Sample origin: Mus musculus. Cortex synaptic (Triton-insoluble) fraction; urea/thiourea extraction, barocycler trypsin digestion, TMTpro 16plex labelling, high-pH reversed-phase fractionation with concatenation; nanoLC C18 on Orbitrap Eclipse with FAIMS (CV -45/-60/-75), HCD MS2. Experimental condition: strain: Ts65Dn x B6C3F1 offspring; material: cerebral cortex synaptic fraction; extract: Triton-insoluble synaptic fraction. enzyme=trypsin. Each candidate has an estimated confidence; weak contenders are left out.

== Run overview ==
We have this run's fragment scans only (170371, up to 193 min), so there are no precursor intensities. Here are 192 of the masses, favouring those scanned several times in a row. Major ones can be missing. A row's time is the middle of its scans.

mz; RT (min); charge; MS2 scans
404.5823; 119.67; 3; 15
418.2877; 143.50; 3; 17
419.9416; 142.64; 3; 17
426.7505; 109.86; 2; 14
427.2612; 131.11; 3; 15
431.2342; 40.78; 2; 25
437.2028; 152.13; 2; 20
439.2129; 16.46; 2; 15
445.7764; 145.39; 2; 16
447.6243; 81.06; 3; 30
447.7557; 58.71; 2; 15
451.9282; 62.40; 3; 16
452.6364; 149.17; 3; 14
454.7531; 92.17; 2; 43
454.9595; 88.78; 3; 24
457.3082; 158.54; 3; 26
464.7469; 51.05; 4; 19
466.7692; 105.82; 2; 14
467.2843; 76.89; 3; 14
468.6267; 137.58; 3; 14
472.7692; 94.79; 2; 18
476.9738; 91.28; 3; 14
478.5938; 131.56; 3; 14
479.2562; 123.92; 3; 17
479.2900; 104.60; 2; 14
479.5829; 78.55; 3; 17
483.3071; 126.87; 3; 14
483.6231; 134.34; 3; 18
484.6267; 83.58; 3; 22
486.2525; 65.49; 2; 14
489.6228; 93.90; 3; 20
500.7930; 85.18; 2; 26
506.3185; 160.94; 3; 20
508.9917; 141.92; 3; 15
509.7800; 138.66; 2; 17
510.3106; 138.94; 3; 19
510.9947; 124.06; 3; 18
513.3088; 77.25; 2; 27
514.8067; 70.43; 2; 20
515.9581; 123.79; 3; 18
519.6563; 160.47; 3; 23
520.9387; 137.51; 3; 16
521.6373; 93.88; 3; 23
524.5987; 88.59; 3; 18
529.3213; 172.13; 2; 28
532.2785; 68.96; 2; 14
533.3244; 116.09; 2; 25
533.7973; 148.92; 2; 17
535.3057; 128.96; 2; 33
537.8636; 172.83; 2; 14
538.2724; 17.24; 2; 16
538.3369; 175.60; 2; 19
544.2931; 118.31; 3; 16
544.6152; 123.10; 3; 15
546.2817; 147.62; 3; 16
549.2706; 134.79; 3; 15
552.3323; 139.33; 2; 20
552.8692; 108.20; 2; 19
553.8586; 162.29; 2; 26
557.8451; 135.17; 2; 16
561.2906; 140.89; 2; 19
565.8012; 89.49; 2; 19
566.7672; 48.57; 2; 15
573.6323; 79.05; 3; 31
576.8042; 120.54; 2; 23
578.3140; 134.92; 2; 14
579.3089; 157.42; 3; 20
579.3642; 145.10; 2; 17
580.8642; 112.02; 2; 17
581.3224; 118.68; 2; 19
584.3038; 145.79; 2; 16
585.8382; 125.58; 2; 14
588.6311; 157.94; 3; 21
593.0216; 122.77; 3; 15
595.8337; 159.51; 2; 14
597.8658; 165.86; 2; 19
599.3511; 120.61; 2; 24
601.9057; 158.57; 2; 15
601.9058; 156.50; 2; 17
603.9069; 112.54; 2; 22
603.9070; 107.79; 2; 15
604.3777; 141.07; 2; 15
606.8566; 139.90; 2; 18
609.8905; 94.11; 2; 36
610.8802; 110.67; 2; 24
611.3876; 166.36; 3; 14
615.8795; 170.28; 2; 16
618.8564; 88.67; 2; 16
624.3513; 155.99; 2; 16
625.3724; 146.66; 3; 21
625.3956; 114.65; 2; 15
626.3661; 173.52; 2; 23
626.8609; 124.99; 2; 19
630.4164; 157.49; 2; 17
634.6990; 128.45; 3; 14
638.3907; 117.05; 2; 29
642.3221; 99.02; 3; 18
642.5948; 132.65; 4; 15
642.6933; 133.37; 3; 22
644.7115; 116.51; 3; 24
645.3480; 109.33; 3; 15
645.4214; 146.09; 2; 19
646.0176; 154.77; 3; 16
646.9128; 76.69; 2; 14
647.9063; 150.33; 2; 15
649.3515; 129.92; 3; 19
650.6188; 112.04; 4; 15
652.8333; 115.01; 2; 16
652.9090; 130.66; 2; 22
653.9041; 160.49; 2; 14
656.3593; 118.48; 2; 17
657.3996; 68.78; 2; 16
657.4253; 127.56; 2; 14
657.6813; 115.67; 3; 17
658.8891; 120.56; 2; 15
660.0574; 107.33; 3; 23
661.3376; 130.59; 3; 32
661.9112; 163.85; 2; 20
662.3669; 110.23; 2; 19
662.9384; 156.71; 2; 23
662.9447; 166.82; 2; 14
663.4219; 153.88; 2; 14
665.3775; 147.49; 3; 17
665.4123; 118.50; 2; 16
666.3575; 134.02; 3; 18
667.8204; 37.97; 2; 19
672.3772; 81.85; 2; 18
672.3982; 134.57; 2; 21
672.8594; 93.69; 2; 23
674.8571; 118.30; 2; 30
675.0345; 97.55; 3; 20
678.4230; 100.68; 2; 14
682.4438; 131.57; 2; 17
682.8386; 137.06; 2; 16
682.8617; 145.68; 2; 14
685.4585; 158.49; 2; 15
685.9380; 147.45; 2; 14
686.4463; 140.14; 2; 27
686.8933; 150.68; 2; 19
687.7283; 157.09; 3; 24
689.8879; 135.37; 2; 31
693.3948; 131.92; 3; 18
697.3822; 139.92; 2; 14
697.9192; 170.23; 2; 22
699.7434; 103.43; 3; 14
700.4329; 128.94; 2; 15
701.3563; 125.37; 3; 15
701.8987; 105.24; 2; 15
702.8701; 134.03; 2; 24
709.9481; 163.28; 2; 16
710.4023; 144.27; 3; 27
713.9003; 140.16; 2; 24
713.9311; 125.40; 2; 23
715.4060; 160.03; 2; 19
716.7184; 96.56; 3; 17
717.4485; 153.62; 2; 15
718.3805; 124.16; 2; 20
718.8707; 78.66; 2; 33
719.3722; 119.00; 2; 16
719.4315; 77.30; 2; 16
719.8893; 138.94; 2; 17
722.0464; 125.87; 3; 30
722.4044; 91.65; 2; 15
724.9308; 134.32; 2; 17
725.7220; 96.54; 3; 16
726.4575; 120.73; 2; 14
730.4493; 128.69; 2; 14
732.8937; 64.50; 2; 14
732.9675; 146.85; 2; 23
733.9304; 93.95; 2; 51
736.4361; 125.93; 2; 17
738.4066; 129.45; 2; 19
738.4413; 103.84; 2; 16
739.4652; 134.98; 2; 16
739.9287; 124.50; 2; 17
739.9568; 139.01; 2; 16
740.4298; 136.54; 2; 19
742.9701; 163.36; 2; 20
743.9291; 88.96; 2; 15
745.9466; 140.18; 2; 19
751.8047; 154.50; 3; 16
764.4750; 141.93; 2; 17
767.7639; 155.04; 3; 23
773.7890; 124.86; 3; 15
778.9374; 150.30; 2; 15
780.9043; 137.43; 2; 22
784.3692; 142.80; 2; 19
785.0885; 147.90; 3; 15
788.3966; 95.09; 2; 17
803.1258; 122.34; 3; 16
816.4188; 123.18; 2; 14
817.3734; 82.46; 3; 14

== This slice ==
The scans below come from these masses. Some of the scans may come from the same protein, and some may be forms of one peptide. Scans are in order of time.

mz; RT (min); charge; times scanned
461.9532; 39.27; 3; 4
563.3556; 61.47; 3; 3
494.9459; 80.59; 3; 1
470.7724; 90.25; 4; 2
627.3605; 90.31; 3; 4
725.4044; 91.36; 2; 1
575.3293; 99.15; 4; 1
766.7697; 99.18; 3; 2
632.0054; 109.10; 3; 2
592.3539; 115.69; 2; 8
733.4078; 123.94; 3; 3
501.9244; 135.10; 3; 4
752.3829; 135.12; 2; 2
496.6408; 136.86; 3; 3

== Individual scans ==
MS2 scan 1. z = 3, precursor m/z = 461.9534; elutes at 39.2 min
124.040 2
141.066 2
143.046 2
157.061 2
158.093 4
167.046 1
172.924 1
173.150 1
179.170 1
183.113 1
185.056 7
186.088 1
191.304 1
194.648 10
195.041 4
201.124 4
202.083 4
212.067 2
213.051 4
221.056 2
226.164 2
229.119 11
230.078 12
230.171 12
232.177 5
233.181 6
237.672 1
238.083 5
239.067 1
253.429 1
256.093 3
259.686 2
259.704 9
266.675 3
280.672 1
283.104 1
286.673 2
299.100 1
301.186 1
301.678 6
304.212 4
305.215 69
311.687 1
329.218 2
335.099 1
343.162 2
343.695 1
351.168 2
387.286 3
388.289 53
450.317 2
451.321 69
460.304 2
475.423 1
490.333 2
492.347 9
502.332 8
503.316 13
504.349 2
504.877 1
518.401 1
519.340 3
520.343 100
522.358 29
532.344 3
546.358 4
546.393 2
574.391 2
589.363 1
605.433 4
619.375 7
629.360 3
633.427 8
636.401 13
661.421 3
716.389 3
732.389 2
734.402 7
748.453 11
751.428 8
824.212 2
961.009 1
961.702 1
Matched peaks:
- y1 +K[+304.2071], 451.321
- y1++, 226.164
- y2 +A, 522.358
- y3 +N, 636.401
- y4 +D, 751.428
- b2 +SK[+304.2071], 520.343
- b3 +I, 633.427
- b4 +D, 748.453
- y2-H2O, 504.349
- y3-NH3, 619.375
- y4-NH3, 734.402
- b2-H2O, 502.332
- b2-NH3, 503.316
- a2, 492.347
- a3, 605.433
- int. NA-CO, 158.093
- int. NA, 186.088
- int. ID-CO, 201.124
- int. DN-CO, 202.083
- int. ID, 229.119
- int. DN, 230.078
- int. IDN, 343.162
- int. K[+304.2071]I-CO, 518.401
- int. K[+304.2071]I, 546.393
- int. K[+304.2071]ID, 661.421
- whole tag, 305.215
Interpretation: SK[+304.2071]IDNAK[+304.2071] (98%)
Source protein: Cytoplasmic dynein 1 heavy chain 1 (Dync1h1, Q9JHU4)

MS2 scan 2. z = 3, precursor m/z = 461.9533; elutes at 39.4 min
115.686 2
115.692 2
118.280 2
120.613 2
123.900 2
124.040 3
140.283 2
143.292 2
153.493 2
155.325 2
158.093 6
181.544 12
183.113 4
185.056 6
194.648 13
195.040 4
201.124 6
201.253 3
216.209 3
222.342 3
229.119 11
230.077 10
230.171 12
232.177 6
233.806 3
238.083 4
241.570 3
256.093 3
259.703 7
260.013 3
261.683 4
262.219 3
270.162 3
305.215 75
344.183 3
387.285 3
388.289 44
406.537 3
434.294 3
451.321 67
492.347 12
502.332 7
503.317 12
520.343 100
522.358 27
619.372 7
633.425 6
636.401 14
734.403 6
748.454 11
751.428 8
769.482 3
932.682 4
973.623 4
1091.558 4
Same precursor as scan 1 and at about the same time. The peaks in common include that scan's b2, b3, b4, y1, y2, y3 and y4.
Matched peaks:
- y1 +K[+304.2071], 451.321
- y2 +A, 522.358
- y2++, 261.683
- y3 +N, 636.401
- y4 +D, 751.428
- b2 +SK[+304.2071], 520.343
- b3 +I, 633.425
- b4 +D, 748.454
- y1-NH3, 434.294
- y3-NH3, 619.372
- y4-NH3, 734.403
- b2-H2O, 502.332
- b2-NH3, 503.317
- a2, 492.347
- int. ID-CO, 201.124
- int. ID, 229.119
- int. DN, 230.077
- whole tag, 305.215
Interpretation: SK[+304.2071]IDNAK[+304.2071] (98%)
Source protein: Cytoplasmic dynein 1 heavy chain 1 (Dync1h1, Q9JHU4)

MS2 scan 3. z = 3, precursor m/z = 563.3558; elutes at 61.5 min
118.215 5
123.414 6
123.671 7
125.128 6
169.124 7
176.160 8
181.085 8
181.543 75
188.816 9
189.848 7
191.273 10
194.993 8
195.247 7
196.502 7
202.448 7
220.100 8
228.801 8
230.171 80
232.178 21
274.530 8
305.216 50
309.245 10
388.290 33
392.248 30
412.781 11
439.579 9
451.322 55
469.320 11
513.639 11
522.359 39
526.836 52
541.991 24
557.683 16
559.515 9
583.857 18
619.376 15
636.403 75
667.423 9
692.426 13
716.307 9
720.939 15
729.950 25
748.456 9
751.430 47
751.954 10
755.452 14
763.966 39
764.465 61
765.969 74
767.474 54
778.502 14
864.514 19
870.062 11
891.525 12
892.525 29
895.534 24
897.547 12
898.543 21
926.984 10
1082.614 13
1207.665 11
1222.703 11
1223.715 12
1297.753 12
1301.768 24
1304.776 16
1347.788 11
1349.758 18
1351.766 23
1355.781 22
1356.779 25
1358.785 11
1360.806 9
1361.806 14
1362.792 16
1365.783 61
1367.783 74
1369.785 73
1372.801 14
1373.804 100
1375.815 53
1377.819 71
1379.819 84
Compared with scan 1, this peptide measures about 304.21 Da heavier. Recurring here: that scan's y1, y2, y3 and y4.
Matched peaks:
- y1 +K[+304.2071], 451.322
- y2 +A, 522.359
- y3 +N, 636.403
- y4 +D, 751.430
- y5 +I, 864.514
- b1 +[+304.2071]-S, 392.248
- b2++ +K[+304.2071], 412.781
- b3++ +I, 469.320
- b4++ +D, 526.836
- b5++ +N, 583.857
- b6++ +A, 619.376
- prec-NH3+++, 557.683
- whole tag, 305.216
Interpretation: [+304.2071]-SK[+304.2071]IDNAK[+304.2071] (99%)
Source protein: Cytoplasmic dynein 1 heavy chain 1 (Dync1h1, Q9JHU4)

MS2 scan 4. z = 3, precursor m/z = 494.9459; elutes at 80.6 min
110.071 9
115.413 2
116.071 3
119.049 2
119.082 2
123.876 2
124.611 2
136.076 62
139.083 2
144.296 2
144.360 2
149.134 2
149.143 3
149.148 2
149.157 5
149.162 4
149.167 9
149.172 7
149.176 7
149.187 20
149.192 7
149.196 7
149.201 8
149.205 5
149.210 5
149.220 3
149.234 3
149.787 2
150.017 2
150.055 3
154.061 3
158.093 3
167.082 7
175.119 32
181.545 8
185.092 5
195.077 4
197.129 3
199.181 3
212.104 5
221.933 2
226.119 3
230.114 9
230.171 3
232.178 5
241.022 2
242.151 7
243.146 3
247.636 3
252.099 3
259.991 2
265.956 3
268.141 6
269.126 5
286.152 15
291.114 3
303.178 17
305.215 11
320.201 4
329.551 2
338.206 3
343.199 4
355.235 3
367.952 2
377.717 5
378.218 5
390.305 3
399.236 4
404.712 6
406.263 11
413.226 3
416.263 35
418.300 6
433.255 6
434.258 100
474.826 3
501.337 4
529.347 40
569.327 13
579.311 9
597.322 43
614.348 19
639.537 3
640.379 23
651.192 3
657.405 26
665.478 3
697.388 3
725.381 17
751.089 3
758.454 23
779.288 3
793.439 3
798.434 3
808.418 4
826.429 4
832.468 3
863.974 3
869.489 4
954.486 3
Matched peaks:
- y1 +R, 175.119
- y2 +Q, 303.178
- y3 +I, 416.263
- y4 +L, 529.347
- y5 +Q, 657.405
- y6 +T, 758.454
- b1 +[+304.2071]-E, 434.258
- b2 +Y, 597.322
- b3 +Q, 725.381
- b4 +T, 826.429
- b5 +Q, 954.486
- y1-NH3, 158.093
- y2-NH3, 286.152
- y3-NH3, 399.236
- y5-NH3, 640.379
- y7-NH3, 869.489
- b2-H2O, 579.311
- b4-H2O, 808.418
- a1, 406.263
- a2, 569.327
- a3, 697.388
- a4, 798.434
- int. QT-H2O, 212.104
- int. QT, 230.114
- int. QL, 242.151
- int. TQL, 343.199
- int. QLI, 355.235
- Imm-Y, 136.076
- whole tag, 305.215
Interpretation: [+304.2071]-EYQTQLIQR (99%)
Source protein: Cytoplasmic dynein 1 heavy chain 1 (Dync1h1, Q9JHU4)

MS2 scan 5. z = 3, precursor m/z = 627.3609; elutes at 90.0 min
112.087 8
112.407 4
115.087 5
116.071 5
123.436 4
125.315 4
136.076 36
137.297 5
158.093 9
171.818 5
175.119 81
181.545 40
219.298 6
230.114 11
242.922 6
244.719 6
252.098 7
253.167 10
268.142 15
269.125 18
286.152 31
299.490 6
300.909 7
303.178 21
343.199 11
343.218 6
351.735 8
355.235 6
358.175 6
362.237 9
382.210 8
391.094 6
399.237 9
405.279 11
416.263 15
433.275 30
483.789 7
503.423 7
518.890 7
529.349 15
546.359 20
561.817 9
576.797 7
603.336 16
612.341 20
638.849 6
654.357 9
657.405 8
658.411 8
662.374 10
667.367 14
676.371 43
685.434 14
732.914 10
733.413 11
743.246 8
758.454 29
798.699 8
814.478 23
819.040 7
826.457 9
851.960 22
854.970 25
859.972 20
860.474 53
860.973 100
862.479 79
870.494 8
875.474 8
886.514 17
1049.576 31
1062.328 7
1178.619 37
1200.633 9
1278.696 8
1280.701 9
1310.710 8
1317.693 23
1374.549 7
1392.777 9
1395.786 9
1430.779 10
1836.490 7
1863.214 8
Against scan 4, the neutral mass is about 397.25 Da heavier. Shared peaks include scan 4's y1, y2, y3, y4, y5 and y6.
Matched peaks:
- y1 +R, 175.119
- y2 +Q, 303.178
- y3 +I, 416.263
- y4 +L, 529.349
- y5 +Q, 657.405
- y6 +T, 758.454
- y7 +Q, 886.514
- y8 +Y, 1049.576
- y9 +E, 1178.619
- b1 +[+304.2071]-G, 362.237
- b2 +A, 433.275
- b3 +I, 546.359
- b4++ +R, 351.735
- b7++ +EYQ, 561.817
- b8++ +T, 612.341
- b9++ +Q, 676.371
- b10++ +L, 732.914
- y1-NH3, 158.093
- y2-NH3, 286.152
- y3-NH3, 399.237
- y10-NH3, 1317.693
- y11-NH3, 1430.779
- b4-NH3, 685.434
- b4-NH3++, 343.218
- b5-NH3, 814.478
- b8-H2O++, 603.336
- b9-H2O++, 667.367
- a2, 405.279
- int. QT, 230.114
- int. TQL, 343.199
- int. QLI, 355.235
- int. QTQ, 358.175
- Imm-R-NH3, 112.087
- Imm-Y, 136.076
- b10++ iso1, 733.413
Interpretation: [+304.2071]-GAIREYQTQLIQR (99%)
Source protein: Cytoplasmic dynein 1 heavy chain 1 (Dync1h1, Q9JHU4)

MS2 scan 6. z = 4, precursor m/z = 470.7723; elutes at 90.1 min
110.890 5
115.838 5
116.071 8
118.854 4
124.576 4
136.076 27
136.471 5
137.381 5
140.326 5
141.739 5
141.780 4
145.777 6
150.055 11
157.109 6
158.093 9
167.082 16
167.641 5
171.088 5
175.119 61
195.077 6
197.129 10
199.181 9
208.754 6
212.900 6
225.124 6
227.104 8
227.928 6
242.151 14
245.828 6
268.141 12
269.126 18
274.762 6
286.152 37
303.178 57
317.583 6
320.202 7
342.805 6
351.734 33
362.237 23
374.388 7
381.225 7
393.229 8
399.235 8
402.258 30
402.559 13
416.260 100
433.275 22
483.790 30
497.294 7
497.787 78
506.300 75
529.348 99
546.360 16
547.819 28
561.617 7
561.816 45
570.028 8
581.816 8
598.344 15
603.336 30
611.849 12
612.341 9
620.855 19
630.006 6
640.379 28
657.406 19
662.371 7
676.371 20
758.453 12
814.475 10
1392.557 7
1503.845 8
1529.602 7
Same neutral mass as scan 5, at another charge and at about the same time. The peaks in common include scan 5's b8++, b9++, y1, y2, y3, y4, y5 and y6.
Matched peaks:
- y1 +R, 175.119
- y2 +Q, 303.178
- y3 +I, 416.260
- y4 +L, 529.348
- y5 +Q, 657.406
- y6 +T, 758.453
- b1 +[+304.2071]-G, 362.237
- b2 +A, 433.275
- b3 +I, 546.360
- b4++ +R, 351.734
- b6++ +EY, 497.787
- b7++ +Q, 561.816
- b8++ +T, 612.341
- b9++ +Q, 676.371
- y1-H2O, 157.109
- y1-NH3, 158.093
- y2-NH3, 286.152
- y3-NH3, 399.235
- y5-NH3, 640.379
- b5-NH3, 814.475
- b8-H2O++, 603.336
- int. QL, 242.151
- Imm-Y, 136.076
Interpretation: [+304.2071]-GAIREYQTQLIQR (99%)
Source protein: Cytoplasmic dynein 1 heavy chain 1 (Dync1h1, Q9JHU4)

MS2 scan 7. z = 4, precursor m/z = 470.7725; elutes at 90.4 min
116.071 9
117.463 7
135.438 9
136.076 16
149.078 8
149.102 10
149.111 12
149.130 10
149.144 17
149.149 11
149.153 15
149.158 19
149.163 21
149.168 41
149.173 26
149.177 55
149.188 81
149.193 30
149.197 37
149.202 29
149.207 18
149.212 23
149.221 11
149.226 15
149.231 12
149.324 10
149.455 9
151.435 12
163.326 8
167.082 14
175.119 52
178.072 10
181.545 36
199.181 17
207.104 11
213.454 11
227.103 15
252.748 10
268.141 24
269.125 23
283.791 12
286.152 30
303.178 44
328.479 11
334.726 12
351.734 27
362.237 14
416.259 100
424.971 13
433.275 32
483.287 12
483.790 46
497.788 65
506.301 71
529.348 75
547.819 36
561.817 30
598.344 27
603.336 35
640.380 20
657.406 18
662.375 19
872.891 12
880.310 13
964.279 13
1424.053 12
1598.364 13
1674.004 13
Same neutral mass as scan 5, in a different charge state and at about the same time. Shared peaks include scan 5's b2, b4++, b7++, y1, y2, y3, y4 and y5.
Matched peaks:
- y1 +R, 175.119
- y2 +Q, 303.178
- y3 +I, 416.259
- y4 +L, 529.348
- y5 +Q, 657.406
- b1 +[+304.2071]-G, 362.237
- b2 +A, 433.275
- b4++ +IR, 351.734
- b6++ +EY, 497.788
- b7++ +Q, 561.817
- y2-NH3, 286.152
- y5-NH3, 640.380
- b8-H2O++, 603.336
- Imm-Y, 136.076
Interpretation: [+304.2071]-GAIREYQTQLIQR (99%)
Source protein: Cytoplasmic dynein 1 heavy chain 1 (Dync1h1, Q9JHU4)

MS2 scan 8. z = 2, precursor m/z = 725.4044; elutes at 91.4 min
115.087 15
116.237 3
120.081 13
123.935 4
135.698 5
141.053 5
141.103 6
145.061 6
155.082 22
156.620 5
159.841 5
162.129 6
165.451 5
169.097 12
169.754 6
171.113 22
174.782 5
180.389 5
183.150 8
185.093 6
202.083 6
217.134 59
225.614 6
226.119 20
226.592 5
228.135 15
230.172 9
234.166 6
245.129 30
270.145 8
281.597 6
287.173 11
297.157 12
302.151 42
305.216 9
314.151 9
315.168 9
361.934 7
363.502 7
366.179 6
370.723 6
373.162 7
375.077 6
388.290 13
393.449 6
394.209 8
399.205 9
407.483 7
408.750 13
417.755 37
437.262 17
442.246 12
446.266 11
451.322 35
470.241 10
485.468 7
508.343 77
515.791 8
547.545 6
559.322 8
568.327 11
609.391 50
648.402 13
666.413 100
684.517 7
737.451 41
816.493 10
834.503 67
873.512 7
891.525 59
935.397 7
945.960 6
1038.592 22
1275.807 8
Matched peaks:
- y1 +K[+304.2071], 451.322
- y2 +G, 508.343
- y3 +T, 609.391
- y4 +G, 666.413
- y5 +A, 737.451
- y6 +P, 834.503
- y6++, 417.755
- y7 +G, 891.525
- y7++, 446.266
- y8 +F, 1038.592
- y9++ +P, 568.327
- b2 +LG, 171.113
- b3 +G, 228.135
- b4 +S, 315.168
- y4-H2O, 648.402
- y6-H2O, 816.493
- y6-H2O++, 408.750
- y7-H2O, 873.512
- y7-H2O++, 437.262
- y9-H2O++, 559.322
- b4-H2O, 297.157
- b5-H2O, 394.209
- a4, 287.173
- int. PA-CO, 141.103
- int. GS, 145.061
- int. GP, 155.082
- int. PA, 169.097
- int. SP, 185.093
- int. GGS, 202.083
- int. PF-CO, 217.134
- int. GPA, 226.119
- int. PF, 245.129
- int. PFG, 302.151
- int. PFGP, 399.205
- int. PFGPA, 470.241
- Imm-F, 120.081
- whole tag, 305.216
Interpretation: LGGSPFGPAGTGK[+304.2071] (99%)
Source protein: Cytoplasmic dynein 1 heavy chain 1 (Dync1h1, Q9JHU4)

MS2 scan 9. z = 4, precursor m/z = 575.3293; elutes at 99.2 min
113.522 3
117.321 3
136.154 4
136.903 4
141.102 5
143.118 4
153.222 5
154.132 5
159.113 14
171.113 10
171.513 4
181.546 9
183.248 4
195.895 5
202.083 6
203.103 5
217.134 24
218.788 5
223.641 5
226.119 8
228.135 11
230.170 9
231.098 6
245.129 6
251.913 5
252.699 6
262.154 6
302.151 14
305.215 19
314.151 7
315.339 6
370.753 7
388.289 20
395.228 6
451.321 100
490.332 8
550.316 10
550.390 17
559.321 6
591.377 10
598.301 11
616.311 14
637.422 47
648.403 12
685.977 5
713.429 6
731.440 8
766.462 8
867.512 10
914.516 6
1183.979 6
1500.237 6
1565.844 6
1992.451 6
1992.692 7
Relative to scan 8, the neutral mass is about 848.49 Da heavier. The peaks in common include that scan's b2, b3 and y1.
Matched peaks:
- y1 +K[+304.2071], 451.321
- y2 +V, 550.390
- y3 +S, 637.422
- y4 +E, 766.462
- y5 +T, 867.512
- b2 +LG, 171.113
- b3 +G, 228.135
- b7, 616.311
- b7-H2O, 598.301
- a2, 143.118
- int. GGS, 202.083
- int. TE-CO, 203.103
- int. PF-CO, 217.134
- int. GPA, 226.119
- int. TE, 231.098
- int. PF, 245.129
- int. PFG, 302.151
- int. GK[+304.2071], 490.332
- int. TGK[+304.2071], 591.377
- int. GTGK[+304.2071], 648.403
- whole tag, 305.215
Interpretation: LGGSPFGPAGTGK[+304.2071]TESVK[+304.2071] (90%)
Source protein: Cytoplasmic dynein 1 heavy chain 1 (Dync1h1, Q9JHU4)

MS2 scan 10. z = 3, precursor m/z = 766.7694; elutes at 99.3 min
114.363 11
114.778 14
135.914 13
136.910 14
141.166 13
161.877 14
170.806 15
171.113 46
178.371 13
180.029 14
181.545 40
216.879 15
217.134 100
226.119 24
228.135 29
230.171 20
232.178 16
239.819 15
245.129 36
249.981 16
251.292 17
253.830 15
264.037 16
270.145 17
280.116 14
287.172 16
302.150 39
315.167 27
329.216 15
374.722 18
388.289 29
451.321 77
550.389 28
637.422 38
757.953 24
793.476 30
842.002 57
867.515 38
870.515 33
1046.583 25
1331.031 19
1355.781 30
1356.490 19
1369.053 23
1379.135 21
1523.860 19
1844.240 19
The same neutral mass as scan 9, at another charge and at about the same time. Recurring here: scan 9's b2, b3, y1, y2, y3 and y5.
Matched peaks:
- y1 +K[+304.2071], 451.321
- y2 +V, 550.389
- y3 +S, 637.422
- y5 +TE, 867.515
- y9++, 757.953
- y10++ +A, 793.476
- y11++ +P, 842.002
- y12++ +G, 870.515
- b2 +LG, 171.113
- b3 +G, 228.135
- b4 +S, 315.167
- a4, 287.172
- int. GPA, 226.119
- int. PFG, 302.150
Interpretation: LGGSPFGPAGTGK[+304.2071]TESVK[+304.2071] (99%)
Source protein: Cytoplasmic dynein 1 heavy chain 1 (Dync1h1, Q9JHU4)

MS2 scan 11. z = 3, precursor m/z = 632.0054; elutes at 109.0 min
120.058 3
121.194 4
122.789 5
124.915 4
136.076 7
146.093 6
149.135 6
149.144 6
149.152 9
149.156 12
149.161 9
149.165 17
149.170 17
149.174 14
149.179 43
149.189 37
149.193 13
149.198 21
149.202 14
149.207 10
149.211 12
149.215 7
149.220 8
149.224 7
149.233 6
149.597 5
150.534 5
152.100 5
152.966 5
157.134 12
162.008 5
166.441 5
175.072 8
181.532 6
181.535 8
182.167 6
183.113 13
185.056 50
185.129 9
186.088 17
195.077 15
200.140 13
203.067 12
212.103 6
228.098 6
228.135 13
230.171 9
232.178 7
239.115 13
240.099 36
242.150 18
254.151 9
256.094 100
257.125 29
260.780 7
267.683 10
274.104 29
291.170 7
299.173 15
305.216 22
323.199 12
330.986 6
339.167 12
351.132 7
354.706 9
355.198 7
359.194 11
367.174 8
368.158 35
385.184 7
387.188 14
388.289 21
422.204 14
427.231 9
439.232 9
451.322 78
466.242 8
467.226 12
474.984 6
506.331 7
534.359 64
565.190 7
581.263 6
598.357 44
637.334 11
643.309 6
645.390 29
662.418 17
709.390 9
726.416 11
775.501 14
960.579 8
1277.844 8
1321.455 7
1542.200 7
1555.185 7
Matched peaks:
- y1 +K[+304.2071], 451.322
- y2 +M[+15.9949], 598.357
- y3 +Q, 726.416
- b2 +DS, 203.067
- b3 +A, 274.104
- b4 +I, 387.188
- b6 +QQ, 643.309
- y2-CH4SO, 534.359
- y2-NH3++, 291.170
- y3-CH4SO, 662.418
- y3-NH3, 709.390
- y3-NH3++, 355.198
- y4-CH4SO, 775.501
- y6-CH4SO, 960.579
- b2-H2O, 185.056
- b3-H2O, 256.094
- a2, 175.072
- a4, 359.194
- int. QVA, 299.173
- int. QQQ, 385.184
- int. QQVA, 427.231
- whole tag, 305.216
Interpretation: DSAIQQQVANLQM[+15.9949]K[+304.2071] (99%)
Source protein: Cytoplasmic dynein 1 heavy chain 1 (Dync1h1, Q9JHU4)

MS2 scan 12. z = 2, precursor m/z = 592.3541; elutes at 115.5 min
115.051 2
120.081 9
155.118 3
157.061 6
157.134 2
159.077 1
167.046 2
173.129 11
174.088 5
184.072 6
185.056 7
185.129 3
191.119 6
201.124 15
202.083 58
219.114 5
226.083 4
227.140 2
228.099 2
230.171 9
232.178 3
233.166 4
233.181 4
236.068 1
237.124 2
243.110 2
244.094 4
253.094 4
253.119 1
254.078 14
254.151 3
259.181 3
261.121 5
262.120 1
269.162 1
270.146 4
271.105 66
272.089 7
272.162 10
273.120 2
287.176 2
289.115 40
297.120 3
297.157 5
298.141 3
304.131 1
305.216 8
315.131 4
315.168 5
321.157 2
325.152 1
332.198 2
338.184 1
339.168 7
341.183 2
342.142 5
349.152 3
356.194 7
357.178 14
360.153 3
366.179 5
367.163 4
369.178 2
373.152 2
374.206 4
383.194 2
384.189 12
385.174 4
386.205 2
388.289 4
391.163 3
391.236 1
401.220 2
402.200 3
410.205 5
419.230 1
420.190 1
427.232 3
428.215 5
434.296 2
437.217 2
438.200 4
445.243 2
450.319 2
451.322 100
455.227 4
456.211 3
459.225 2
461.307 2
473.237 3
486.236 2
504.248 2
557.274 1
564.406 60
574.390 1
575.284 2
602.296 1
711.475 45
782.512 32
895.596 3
Matched peaks:
- y1 +K[+304.2071], 451.322
- y2 +I, 564.406
- y3 +F, 711.475
- y4 +A, 782.512
- y5 +L, 895.596
- b2 +SN, 202.083
- b3 +S, 289.115
- b4 +L, 402.200
- b5 +A, 473.237
- y1-NH3, 434.296
- b2-H2O, 184.072
- b2-NH3, 185.056
- b3-H2O, 271.105
- b3-NH3, 272.089
- b4-H2O, 384.189
- b4-NH3, 385.174
- b5-H2O, 455.227
- b5-NH3, 456.211
- b6-H2O, 602.296
- a2, 174.088
- a3, 261.121
- a4, 374.206
- a5, 445.243
- int. LA-CO, 157.134
- int. SL-CO, 173.129
- int. LA, 185.129
- int. AF-CO, 191.119
- int. SL, 201.124
- int. AF, 219.114
- int. SLA-H2O, 254.151
- int. SLA, 272.162
- int. NSL-H2O, 297.157
- int. NSL, 315.168
- int. LAF, 332.198
- int. NSLA, 386.205
- int. SLAF, 419.230
- Imm-F, 120.081
- whole tag, 305.216
Interpretation: SNSLAFIK[+304.2071] (99%)
Source protein: Cytoplasmic dynein 1 heavy chain 1 (Dync1h1, Q9JHU4)

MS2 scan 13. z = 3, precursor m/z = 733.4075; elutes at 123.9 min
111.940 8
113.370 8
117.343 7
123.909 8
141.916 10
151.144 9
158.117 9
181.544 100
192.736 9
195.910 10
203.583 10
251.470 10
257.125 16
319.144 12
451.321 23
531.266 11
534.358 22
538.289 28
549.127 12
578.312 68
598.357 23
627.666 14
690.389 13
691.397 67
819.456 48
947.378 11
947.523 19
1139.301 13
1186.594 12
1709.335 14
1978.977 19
Relative to scan 11, this peptide measures about 304.21 Da heavier. The peaks in common include that scan's y1 and y2. Moved by the same mass: that scan's b3 to 578.312, b4 to 691.397, b6 to 947.523.
Matched peaks:
- y1 +K[+304.2071], 451.321
- y2 +M[+15.9949], 598.357
- y9++, 690.389
- b3 +[+304.2071]-DSA, 578.312
- b4 +I, 691.397
- b5 +Q, 819.456
- b6 +Q, 947.523
- y2-CH4SO, 534.358
- int. QQ, 257.125
Interpretation: [+304.2071]-DSAIQQQVANLQM[+15.9949]K[+304.2071] (90%)
Source protein: Cytoplasmic dynein 1 heavy chain 1 (Dync1h1, Q9JHU4)

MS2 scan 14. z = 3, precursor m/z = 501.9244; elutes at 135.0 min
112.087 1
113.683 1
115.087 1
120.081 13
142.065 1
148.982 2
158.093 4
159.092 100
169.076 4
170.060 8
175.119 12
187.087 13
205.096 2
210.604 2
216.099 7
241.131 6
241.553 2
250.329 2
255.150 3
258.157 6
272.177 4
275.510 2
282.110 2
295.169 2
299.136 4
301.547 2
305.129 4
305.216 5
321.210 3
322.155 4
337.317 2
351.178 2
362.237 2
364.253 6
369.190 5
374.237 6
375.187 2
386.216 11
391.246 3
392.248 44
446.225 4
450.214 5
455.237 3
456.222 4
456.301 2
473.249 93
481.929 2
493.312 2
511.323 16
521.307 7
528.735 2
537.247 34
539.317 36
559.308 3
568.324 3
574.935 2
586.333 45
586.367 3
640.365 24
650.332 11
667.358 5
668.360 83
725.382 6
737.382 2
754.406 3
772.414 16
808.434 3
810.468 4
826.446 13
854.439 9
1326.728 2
Matched peaks:
- y1 +R, 175.119
- y2 +M[+15.9949], 322.155
- y3 +Q, 450.214
- y4 +S, 537.247
- y5 +L, 650.332
- b1 +[+304.2071]-S, 392.248
- b2 +F, 539.317
- b3 +E, 668.360
- b4 +W, 854.439
- y1-NH3, 158.093
- y2-CH4SO, 258.157
- y2-NH3, 305.129
- y3-CH4SO, 386.216
- y4-CH4SO, 473.249
- y5-CH4SO, 586.333
- y6-CH4SO, 772.414
- b2-H2O, 521.307
- a1, 364.253
- a2, 511.323
- a3, 640.365
- a4, 826.446
- int. SQ, 216.099
- Imm-R-NH3, 112.087
- Imm-F, 120.081
- Imm-W, 159.092
- whole tag, 305.216
Interpretation: [+304.2071]-SFEWLSQM[+15.9949]R (99%)
Source protein: Cytoplasmic dynein 1 heavy chain 1 (Dync1h1, Q9JHU4)

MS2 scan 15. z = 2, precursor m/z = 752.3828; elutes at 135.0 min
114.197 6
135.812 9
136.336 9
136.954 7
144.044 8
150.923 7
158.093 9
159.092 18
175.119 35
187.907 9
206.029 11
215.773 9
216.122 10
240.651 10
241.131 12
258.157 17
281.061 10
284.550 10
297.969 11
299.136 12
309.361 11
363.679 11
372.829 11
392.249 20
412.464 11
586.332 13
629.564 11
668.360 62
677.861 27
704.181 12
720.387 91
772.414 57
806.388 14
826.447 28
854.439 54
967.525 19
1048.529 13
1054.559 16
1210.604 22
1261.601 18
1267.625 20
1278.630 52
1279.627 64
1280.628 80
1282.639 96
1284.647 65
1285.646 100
The same neutral mass as scan 14, at another charge and at about the same time. The peaks in common include scan 14's b1, b3, b4 and y1.
Matched peaks:
- y1 +R, 175.119
- b1 +[+304.2071]-S, 392.249
- b3 +FE, 668.360
- b4 +W, 854.439
- b5 +L, 967.525
- b6 +S, 1054.559
- y1-NH3, 158.093
- y2-CH4SO, 258.157
- y5-CH4SO, 586.332
- y6-CH4SO, 772.414
- y8-CH4SO, 1048.529
- a4, 826.447
- prec-CH4SO++, 720.387
- Imm-W, 159.092
Interpretation: [+304.2071]-SFEWLSQM[+15.9949]R (99%)
Source protein: Cytoplasmic dynein 1 heavy chain 1 (Dync1h1, Q9JHU4)

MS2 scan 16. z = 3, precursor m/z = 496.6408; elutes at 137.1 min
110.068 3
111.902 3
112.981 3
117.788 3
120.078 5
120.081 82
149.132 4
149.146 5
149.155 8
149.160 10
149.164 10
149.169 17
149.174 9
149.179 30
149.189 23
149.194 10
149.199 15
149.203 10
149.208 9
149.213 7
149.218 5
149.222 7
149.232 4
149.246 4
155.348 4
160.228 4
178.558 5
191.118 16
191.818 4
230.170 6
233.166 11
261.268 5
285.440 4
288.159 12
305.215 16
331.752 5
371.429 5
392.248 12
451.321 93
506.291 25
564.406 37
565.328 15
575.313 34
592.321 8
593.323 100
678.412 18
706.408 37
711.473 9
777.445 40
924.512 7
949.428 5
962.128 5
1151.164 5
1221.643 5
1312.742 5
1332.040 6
Relative to scan 12, the neutral mass is about 304.21 Da heavier. Recurring here: scan 12's y1, y2 and y3. Moved by the same mass: scan 12's b2 to 506.291, b3 to 593.323, b4 to 706.408, b5 to 777.445.
Matched peaks:
- y1 +K[+304.2071], 451.321
- y2 +I, 564.406
- y3 +F, 711.473
- b1 +[+304.2071]-S, 392.248
- b2 +N, 506.291
- b3 +S, 593.323
- b4 +L, 706.408
- b5 +A, 777.445
- b6 +F, 924.512
- b3-H2O, 575.313
- a3, 565.328
- a4, 678.412
- Imm-F, 120.081
- whole tag, 305.215
Interpretation: [+304.2071]-SNSLAFIK[+304.2071] (99%)
Source protein: Cytoplasmic dynein 1 heavy chain 1 (Dync1h1, Q9JHU4)

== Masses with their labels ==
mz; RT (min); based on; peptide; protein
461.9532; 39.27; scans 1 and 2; SK[+304.2071]IDNAK[+304.2071]; Dync1h1
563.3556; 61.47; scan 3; [+304.2071]-SK[+304.2071]IDNAK[+304.2071]; Dync1h1
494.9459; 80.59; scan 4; [+304.2071]-EYQTQLIQR; Dync1h1
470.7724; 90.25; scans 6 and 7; [+304.2071]-GAIREYQTQLIQR; Dync1h1
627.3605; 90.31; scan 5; [+304.2071]-GAIREYQTQLIQR; Dync1h1
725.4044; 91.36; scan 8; LGGSPFGPAGTGK[+304.2071]; Dync1h1
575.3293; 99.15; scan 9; LGGSPFGPAGTGK[+304.2071]TESVK[+304.2071]; Dync1h1
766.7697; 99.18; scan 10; LGGSPFGPAGTGK[+304.2071]TESVK[+304.2071]; Dync1h1
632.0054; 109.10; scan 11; DSAIQQQVANLQM[+15.9949]K[+304.2071]; Dync1h1
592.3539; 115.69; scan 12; SNSLAFIK[+304.2071]; Dync1h1
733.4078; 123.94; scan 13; [+304.2071]-DSAIQQQVANLQM[+15.9949]K[+304.2071]; Dync1h1
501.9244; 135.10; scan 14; [+304.2071]-SFEWLSQM[+15.9949]R; Dync1h1
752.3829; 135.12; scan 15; [+304.2071]-SFEWLSQM[+15.9949]R; Dync1h1
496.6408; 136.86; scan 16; [+304.2071]-SNSLAFIK[+304.2071]; Dync1h1

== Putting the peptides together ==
- Scans 1, 2, 3, 4, 5, 6, 7, 8, 9, 10, 11, 12, 13, 14, 15 and 16: 8 peptides of Cytoplasmic dynein 1 heavy chain 1 (Dync1h1, Q9JHU4). These scans cover residues 111-118, 597-609, 1227-1240, 1826-1841 and 1898-1915 of its 4644 residues.